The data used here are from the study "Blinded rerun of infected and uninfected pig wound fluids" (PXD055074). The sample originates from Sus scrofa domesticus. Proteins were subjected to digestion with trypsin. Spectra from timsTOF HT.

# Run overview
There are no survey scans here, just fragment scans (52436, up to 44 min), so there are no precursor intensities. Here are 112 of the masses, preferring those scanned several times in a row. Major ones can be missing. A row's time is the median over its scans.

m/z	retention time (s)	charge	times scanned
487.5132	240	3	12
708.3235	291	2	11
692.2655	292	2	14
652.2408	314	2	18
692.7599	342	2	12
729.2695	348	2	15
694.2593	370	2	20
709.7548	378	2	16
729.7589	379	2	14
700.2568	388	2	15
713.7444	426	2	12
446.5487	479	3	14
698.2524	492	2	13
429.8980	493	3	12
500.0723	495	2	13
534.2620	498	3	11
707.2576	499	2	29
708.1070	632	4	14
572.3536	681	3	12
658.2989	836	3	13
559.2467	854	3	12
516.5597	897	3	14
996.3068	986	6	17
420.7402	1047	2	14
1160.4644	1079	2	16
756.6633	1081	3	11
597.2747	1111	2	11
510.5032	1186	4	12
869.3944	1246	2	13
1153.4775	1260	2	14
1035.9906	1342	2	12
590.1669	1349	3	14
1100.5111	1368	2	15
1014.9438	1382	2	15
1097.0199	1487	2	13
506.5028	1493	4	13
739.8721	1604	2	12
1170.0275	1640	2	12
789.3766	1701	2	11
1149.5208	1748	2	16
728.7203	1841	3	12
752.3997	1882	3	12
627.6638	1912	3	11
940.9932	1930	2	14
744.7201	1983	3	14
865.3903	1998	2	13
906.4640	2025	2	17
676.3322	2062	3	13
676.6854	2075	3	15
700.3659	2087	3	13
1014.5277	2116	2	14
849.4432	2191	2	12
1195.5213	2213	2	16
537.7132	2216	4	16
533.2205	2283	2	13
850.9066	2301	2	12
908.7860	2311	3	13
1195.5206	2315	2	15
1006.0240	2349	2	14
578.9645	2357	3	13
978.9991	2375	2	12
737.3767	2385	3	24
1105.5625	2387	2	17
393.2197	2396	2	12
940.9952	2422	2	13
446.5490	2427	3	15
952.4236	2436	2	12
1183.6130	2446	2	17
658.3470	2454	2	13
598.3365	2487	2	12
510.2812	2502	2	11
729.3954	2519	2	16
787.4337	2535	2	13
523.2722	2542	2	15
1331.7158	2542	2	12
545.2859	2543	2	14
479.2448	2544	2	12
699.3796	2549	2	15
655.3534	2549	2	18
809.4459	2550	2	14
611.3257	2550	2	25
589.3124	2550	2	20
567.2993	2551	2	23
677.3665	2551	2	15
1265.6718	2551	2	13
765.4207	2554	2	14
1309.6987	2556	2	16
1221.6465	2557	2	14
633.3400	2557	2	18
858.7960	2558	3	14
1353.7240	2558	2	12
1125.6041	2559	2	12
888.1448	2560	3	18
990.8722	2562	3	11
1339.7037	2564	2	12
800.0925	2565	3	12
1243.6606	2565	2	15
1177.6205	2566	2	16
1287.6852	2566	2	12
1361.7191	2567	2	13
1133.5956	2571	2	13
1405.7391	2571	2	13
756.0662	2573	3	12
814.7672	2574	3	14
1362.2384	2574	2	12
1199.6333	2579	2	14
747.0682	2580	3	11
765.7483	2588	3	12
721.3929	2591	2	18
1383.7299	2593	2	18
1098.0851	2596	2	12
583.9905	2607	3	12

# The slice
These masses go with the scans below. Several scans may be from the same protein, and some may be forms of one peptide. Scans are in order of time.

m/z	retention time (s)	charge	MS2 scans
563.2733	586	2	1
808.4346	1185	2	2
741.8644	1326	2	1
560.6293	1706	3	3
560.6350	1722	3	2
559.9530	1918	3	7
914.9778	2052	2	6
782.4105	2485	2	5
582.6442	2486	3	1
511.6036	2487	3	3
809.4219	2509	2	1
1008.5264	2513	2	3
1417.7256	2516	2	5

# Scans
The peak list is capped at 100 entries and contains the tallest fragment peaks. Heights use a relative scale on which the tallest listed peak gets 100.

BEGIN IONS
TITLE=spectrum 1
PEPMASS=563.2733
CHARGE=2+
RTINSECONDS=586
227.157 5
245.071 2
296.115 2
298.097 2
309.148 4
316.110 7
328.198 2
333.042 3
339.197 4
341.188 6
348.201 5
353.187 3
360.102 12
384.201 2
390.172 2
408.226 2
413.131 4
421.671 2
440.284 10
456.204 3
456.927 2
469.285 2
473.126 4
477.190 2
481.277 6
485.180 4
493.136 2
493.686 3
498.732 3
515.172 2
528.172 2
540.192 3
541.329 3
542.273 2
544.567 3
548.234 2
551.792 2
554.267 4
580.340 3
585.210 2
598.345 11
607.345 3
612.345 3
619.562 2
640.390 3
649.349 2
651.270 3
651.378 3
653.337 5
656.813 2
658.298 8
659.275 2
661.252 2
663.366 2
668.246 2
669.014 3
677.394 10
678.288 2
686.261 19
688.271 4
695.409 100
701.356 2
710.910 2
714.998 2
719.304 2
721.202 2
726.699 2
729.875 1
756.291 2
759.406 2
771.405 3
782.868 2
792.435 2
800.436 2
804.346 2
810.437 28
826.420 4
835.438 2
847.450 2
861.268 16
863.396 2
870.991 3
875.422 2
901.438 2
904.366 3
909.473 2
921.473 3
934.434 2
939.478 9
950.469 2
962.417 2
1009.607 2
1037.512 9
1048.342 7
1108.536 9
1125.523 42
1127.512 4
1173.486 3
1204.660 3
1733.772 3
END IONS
Top hit: ADEDPGTPKPV
Estimated confidence: 0.99
What each peak is: 440.284 (y4) | 541.329 (y5) | 598.345 (y6) | 695.409 (y7) | 348.201 (y7 2+) | 810.437 (y8) | 939.478 (y9) | 316.110 (b3) | 585.210 (b6) | 686.261 (b7) | 456.204 (b9 2+) | 580.340 (y6-H2O) | 677.394 (y7-H2O) | 339.197 (y7-H2O 2+) | 792.435 (y8-H2O) | 921.473 (y9-H2O) | 298.097 (b3-H2O) | 413.131 (b4-H2O) | 668.246 (b7-H2O) | 554.267 (prec-H2O 2+) | 360.102 (internal DED) | 481.277 (internal PGTPK)

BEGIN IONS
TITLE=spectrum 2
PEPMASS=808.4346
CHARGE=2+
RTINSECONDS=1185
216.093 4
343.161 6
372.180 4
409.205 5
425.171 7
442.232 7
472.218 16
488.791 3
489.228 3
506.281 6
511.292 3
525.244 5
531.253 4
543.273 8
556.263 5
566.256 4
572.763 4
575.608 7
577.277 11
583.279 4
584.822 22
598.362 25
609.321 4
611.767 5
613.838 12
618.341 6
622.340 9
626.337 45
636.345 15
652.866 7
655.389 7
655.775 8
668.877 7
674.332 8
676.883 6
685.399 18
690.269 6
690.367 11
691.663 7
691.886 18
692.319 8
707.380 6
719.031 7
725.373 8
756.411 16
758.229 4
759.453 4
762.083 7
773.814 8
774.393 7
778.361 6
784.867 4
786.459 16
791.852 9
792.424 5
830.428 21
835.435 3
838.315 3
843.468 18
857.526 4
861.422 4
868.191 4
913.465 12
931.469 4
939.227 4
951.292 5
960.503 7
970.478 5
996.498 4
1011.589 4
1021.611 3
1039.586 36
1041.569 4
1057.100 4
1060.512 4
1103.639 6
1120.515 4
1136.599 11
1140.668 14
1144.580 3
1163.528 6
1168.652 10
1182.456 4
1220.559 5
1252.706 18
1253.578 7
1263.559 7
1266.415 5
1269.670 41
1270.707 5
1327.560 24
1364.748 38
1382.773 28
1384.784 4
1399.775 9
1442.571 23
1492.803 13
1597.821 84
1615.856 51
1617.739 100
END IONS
Top hit: RVVSGVSTGPVETLQS
Estimated confidence: 0.99
What each peak is: 577.277 (y5) | 830.428 (y8) | 931.469 (y9) | 598.362 (b6) | 685.399 (b7) | 786.459 (b8) | 843.468 (b9) | 1039.586 (b11) | 1168.652 (b12) | 584.822 (b12 2+) | 1269.670 (b13) | 1382.773 (b14) | 691.886 (b14 2+) | 913.465 (y9-H2O) | 511.292 (b11-H2O 2+) | 626.337 (b13-H2O 2+) | 1364.748 (b14-H2O) | 1492.803 (b15-H2O) | 1011.589 (a11) | 1615.856 (prec) | 343.161 (internal STGP)

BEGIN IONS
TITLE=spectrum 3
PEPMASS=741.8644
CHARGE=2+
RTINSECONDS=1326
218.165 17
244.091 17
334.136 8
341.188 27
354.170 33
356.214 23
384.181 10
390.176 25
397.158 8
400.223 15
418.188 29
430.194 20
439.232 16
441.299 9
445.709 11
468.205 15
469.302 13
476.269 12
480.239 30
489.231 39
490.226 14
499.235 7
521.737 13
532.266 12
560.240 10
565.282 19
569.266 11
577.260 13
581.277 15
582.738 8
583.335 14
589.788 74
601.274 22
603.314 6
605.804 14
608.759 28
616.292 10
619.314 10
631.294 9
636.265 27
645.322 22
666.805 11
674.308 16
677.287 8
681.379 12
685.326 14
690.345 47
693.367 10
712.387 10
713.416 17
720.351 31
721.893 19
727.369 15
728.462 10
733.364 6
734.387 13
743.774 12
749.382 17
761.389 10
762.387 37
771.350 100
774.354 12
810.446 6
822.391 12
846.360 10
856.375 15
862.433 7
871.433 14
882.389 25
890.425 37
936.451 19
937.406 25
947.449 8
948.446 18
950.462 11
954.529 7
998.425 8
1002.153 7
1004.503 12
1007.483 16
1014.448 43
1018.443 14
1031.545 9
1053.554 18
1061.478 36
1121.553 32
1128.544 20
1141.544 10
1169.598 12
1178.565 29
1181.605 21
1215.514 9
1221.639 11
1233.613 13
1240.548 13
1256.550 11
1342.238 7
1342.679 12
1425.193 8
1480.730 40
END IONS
Top hit: LLELDQPPKADED
Estimated confidence: 0.65
What each peak is: 674.308 (y6) | 771.350 (y7) | 1014.448 (y9) | 1256.550 (y11) | 685.326 (y12 2+) | 356.214 (b3) | 469.302 (b4) | 712.387 (b6) | 882.389 (y8-NH3) | 733.364 (prec-NH3 2+)

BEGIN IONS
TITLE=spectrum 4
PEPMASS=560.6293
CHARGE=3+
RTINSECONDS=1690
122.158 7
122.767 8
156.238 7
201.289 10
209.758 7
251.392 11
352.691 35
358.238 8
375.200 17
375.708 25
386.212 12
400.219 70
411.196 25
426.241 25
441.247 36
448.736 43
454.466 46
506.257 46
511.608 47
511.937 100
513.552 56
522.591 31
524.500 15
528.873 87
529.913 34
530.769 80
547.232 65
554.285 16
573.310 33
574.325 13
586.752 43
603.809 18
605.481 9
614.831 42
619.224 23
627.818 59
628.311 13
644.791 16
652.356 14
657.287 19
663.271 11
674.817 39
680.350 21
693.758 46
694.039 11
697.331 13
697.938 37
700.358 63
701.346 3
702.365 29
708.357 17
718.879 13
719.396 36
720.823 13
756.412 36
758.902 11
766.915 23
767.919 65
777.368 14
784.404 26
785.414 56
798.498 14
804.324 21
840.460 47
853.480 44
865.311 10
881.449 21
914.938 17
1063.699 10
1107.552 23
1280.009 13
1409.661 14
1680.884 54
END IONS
Top hit: FPGPRFPPPNFPGPR
Estimated confidence: 0.75
What each peak is: 426.241 (y4) | 573.310 (y5) | 784.404 (y7) | 881.449 (y8) | 766.915 (y14 2+) | 702.365 (b6) | 400.219 (b7 2+) | 448.736 (b8 2+) | 1107.552 (b10) | 554.285 (b10 2+) | 627.818 (b11 2+)

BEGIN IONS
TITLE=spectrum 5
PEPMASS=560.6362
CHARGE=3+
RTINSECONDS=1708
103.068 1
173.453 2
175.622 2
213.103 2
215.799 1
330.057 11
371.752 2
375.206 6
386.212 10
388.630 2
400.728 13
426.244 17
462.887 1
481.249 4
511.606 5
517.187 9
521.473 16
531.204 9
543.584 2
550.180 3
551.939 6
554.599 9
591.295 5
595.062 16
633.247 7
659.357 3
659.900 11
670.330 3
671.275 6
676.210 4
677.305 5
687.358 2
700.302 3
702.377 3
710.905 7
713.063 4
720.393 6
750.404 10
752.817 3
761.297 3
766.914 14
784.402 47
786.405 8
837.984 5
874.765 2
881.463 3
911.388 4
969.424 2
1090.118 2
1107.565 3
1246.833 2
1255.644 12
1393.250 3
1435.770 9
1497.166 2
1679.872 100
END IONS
Top hit: FPGPRFPPPNFPGPR
Estimated confidence: 0.99
What each peak is: 426.244 (y4) | 687.358 (y6) | 784.402 (y7) | 881.463 (y8) | 1435.770 (y13) | 766.914 (y14 2+) | 511.606 (y14 3+) | 702.377 (b6) | 1107.565 (b10) | 670.330 (y6-NH3) | 481.249 (y9-NH3 2+) | 1679.872 (prec)

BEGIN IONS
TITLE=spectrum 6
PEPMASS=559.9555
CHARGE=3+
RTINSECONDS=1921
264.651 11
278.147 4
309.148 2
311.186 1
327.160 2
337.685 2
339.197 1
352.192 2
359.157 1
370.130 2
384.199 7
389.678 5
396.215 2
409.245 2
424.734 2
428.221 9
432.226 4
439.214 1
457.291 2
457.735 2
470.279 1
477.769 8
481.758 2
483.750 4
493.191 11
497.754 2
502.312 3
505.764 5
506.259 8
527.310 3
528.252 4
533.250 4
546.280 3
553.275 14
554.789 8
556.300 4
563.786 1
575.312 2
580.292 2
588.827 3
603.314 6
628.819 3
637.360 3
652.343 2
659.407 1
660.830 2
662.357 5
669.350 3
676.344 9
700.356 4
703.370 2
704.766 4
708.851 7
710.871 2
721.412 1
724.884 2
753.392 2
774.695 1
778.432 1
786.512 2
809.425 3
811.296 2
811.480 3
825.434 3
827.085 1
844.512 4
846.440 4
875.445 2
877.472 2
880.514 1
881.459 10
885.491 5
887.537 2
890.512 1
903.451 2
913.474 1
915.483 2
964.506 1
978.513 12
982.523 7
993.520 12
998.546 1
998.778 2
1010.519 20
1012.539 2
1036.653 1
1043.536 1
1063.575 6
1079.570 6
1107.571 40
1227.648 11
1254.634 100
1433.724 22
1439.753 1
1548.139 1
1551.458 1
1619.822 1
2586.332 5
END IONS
Top hit: FPPPNFPGPRFPPPN
Estimated confidence: 0.85
Alternatives: FPPPNFPGRPFPPPN (confidence 0.10)
What each peak is under the best match: 327.160 (y3) | 881.459 (y8) | 978.513 (y9) | 1433.724 (y13) | 553.275 (b5) | 1107.571 (b10) | 1254.634 (b11) | 676.344 (b12 2+) | 724.884 (b13 2+) | 708.851 (y13-NH3 2+) | 1079.570 (a10)

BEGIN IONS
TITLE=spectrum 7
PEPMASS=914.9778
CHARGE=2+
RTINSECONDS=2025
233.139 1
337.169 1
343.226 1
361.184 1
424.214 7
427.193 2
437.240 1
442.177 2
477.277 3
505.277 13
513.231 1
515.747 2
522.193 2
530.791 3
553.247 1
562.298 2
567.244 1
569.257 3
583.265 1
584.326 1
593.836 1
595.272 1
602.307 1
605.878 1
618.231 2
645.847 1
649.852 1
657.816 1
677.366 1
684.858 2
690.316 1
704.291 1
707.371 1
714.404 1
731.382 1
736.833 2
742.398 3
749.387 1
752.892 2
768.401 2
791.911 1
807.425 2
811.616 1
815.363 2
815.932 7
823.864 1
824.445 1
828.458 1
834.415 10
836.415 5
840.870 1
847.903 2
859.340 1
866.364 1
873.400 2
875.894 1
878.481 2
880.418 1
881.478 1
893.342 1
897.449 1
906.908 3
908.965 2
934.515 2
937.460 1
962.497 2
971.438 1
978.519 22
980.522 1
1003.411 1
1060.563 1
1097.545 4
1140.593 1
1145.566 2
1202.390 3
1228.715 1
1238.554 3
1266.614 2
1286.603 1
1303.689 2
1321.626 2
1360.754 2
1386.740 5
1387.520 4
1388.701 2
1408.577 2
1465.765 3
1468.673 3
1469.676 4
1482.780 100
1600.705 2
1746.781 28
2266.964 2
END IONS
Top hit: unassigned

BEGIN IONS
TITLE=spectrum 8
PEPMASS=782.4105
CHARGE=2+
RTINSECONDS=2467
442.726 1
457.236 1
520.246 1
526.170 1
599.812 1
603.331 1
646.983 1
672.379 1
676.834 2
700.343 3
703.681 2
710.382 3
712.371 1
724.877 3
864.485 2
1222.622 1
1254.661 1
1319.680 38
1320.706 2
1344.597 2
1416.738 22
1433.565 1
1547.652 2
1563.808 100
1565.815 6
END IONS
Relative to scan 6, this peptide measures about 114.04 Da lighter. Shared peaks include that scan's b11 and b13 2+. Shifted by that mass: scan 6's y9 to 864.485 (y8 here), y13 to 1319.680 (y12 here).
Top hit: FPPPNFPGPRFPPP
Estimated confidence: 0.99
What each peak is: 457.236 (y4) | 864.485 (y8) | 1222.622 (y11) | 1319.680 (y12) | 1416.738 (y13) | 700.343 (b6) | 1254.661 (b11) | 724.877 (b13 2+) | 1563.808 (prec)

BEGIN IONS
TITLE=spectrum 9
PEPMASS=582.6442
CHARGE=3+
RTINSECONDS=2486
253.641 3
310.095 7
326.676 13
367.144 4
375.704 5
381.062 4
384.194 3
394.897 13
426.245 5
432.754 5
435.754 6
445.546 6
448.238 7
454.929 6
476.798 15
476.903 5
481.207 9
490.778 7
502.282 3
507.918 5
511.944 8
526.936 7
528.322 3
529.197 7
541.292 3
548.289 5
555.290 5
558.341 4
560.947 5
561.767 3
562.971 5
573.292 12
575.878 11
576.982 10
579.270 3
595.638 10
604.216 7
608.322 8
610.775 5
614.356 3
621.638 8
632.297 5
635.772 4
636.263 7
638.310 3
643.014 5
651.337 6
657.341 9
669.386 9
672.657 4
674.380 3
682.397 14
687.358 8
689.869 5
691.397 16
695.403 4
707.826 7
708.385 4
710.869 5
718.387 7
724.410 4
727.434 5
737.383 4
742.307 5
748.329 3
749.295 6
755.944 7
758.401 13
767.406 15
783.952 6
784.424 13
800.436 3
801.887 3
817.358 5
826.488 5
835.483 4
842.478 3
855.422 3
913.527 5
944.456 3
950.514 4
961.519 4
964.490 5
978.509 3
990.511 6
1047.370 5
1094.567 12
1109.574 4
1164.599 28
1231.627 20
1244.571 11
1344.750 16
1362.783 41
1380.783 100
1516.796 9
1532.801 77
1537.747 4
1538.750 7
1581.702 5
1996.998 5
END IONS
Top hit: NVPGPRFPPPNFPGPR
Estimated confidence: 0.45
What each peak is: 426.245 (y4) | 687.358 (y6) | 784.424 (y7) | 978.509 (y9) | 689.869 (y12 2+) | 718.387 (y13 2+) | 1532.801 (y14) | 384.194 (y7-NH3 2+) | 758.401 (y14-NH3 2+) | 375.704 (b7-H2O 2+) | 576.982 (prec-NH3 3+)

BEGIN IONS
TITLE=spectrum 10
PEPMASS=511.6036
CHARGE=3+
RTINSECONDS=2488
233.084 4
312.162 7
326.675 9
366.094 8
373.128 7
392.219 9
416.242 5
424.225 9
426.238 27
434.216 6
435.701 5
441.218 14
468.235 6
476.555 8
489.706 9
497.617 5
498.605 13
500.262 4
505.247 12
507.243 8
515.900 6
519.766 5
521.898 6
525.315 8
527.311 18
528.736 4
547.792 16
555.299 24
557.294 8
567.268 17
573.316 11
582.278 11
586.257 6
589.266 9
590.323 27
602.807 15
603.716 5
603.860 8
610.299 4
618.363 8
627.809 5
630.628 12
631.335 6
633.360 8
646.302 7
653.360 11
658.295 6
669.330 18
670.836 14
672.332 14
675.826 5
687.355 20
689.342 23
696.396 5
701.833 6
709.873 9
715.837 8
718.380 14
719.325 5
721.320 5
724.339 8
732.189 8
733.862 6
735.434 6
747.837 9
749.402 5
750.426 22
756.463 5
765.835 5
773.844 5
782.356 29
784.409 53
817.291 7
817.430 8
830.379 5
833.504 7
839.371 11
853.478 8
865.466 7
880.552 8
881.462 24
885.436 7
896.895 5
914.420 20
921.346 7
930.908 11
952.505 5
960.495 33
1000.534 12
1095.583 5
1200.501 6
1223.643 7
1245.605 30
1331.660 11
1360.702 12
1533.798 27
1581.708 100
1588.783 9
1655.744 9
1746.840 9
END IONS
Relative to scan 5, the neutral mass is about 147.10 Da lighter. The peaks in common include scan 5's y4, y6, y7 and y8.
Top hit: PGPRFPPPNFPGPR
Estimated confidence: 0.99
What each peak is: 426.238 (y4) | 573.316 (y5) | 687.355 (y6) | 784.409 (y7) | 881.462 (y8) | 718.380 (y13 2+) | 555.299 (b5) | 749.402 (b7) | 960.495 (b9) | 602.807 (b11 2+) | 631.335 (b12 2+) | 312.162 (y3-NH3) | 709.873 (y13-NH3 2+) | 670.836 (b13-H2O 2+) | 610.299 (internal PPNFPG)

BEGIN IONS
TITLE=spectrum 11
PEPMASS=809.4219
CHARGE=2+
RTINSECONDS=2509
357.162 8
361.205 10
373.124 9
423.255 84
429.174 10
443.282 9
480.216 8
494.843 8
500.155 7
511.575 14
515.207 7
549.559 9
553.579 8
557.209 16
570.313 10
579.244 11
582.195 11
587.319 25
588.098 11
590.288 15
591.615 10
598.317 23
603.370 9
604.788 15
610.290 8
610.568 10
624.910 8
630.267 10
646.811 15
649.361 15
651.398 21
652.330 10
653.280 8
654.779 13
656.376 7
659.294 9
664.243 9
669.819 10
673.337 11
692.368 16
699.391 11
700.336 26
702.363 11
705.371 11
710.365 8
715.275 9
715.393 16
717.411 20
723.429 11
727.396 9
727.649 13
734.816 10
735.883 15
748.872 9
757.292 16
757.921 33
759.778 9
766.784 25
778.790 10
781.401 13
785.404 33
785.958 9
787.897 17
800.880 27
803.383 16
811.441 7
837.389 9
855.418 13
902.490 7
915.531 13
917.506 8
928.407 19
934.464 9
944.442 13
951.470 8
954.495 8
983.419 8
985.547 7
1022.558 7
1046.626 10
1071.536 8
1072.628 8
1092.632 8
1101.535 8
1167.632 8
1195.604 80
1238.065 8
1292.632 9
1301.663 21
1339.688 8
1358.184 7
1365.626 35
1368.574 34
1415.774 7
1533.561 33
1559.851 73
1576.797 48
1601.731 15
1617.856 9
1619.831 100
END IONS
Top hit: FPPPNFPGPPFPPPI
Estimated confidence: 0.70
What each peak is: 423.255 (y4) | 700.336 (b6) | 951.470 (b9) | 1292.632 (b12) | 837.389 (b8-NH3)

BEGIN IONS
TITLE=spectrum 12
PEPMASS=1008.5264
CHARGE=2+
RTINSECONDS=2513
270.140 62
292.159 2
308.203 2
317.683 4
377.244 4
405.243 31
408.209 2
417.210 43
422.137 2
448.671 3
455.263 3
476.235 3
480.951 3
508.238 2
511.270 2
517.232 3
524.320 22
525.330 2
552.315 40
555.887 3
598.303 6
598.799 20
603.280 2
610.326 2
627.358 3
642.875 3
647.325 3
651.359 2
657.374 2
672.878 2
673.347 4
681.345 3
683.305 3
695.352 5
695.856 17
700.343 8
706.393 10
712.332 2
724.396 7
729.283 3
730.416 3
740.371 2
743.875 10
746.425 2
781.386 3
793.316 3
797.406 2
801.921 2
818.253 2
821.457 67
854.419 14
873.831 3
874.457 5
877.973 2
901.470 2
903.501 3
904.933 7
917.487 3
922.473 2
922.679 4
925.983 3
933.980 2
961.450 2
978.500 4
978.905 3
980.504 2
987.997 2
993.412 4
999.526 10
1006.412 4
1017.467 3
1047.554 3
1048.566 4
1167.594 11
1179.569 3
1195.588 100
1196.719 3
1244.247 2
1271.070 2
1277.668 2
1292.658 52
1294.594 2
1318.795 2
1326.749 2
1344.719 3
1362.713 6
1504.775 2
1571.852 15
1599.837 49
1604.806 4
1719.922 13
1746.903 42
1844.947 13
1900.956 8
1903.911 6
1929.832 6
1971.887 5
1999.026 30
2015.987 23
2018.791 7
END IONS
Top hit: FPPPNFPGPPFPPPIFPGP
Estimated confidence: 0.98
What each peak is: 270.140 (y3) | 417.210 (y4) | 627.358 (y6) | 724.396 (y7) | 821.457 (y8) | 700.343 (b6) | 797.406 (b7) | 854.419 (b8) | 1195.588 (b11) | 1292.658 (b12) | 1599.837 (b15) | 1746.903 (b16) | 1900.956 (b18) | 1167.594 (a11) | 999.526 (prec-H2O 2+) | 455.263 (internal PPIF) | 552.315 (internal PPPIF)

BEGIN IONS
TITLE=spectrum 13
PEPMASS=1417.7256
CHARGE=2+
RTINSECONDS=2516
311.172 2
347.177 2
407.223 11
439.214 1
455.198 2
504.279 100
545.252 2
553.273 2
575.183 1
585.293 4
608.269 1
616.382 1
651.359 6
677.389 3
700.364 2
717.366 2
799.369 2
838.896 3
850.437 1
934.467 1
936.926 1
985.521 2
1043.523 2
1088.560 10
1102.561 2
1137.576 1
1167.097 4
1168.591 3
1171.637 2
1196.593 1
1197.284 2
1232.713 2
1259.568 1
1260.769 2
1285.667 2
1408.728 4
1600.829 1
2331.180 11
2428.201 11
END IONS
Top hit: FPPPNFPGPPFPPPIFPGPWFPPPPP
Estimated confidence: 0.60
What each peak is: 407.223 (y4) | 504.279 (y5) | 651.359 (y6) | 934.467 (y8) | 1088.560 (y10) | 553.273 (b5) | 2331.180 (b21) | 2428.201 (b22) | 1408.728 (prec-H2O 2+)

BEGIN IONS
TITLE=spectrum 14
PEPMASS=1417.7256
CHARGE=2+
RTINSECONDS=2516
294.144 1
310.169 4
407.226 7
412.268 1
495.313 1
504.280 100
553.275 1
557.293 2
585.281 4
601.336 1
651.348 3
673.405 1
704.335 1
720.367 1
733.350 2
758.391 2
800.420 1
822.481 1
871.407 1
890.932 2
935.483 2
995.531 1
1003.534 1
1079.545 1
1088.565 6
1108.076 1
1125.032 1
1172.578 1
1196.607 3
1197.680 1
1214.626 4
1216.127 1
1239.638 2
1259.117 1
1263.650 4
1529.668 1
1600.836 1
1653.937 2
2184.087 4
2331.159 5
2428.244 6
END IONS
Top hit: FPPPNFPGPPFPPPIFPGPWFPPPPP
Estimated confidence: 0.60
What each peak is: 407.226 (y4) | 504.280 (y5) | 651.348 (y6) | 1088.565 (y10) | 553.275 (b5) | 2184.087 (b20) | 2331.159 (b21) | 2428.244 (b22) | 585.281 (internal PGPWF)

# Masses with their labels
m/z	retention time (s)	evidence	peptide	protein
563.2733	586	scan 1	ADEDPGTPKPV	Prophenin and tritrpticin precursor (P51524) (or a close relative)
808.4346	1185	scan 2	RVVSGVSTGPVETLQS	Ig mu chain C region (A0A8D0WBN2)
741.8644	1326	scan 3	LLELDQPPKADED (uncertain)	Prophenin and tritrpticin precursor (P51524) (or a close relative), if the peptide is right
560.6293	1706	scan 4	FPGPRFPPPNFPGPR (uncertain)	Prophenin and tritrpticin precursor (P51524), if the peptide is right
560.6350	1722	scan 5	FPGPRFPPPNFPGPR	Prophenin and tritrpticin precursor (P51524)
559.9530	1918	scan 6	FPPPNFPGPRFPPPN	Prophenin and tritrpticin precursor (P51524)
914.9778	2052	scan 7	unlabelled	-
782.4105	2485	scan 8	FPPPNFPGPRFPPP	Prophenin and tritrpticin precursor (P51524)
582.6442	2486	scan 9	NVPGPRFPPPNFPGPR (only a guess)	Prophenin and tritrpticin precursor (P51524), if the peptide is right
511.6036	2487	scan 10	PGPRFPPPNFPGPR	Prophenin and tritrpticin precursor (P51524)
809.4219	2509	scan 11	FPPPNFPGPPFPPPI (uncertain)	Prophenin and tritrpticin precursor (P51524), if the peptide is right
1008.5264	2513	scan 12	FPPPNFPGPPFPPPIFPGP	Prophenin and tritrpticin precursor (P51524)
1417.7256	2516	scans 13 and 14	FPPPNFPGPPFPPPIFPGPWFPPPPP (uncertain)	Prophenin and tritrpticin precursor (P51524), if the peptide is right

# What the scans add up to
- Scans 1, 5, 6, 8, 10 and 12: 6 peptides of Prophenin and tritrpticin precursor (P51524). These scans cover residues 50-60, 138-161 and 172-190 of its 212 residues. 1 of the peptides could also come from a close relative. Scans 3, 4, 9, 11, 13 and 14 may belong here too.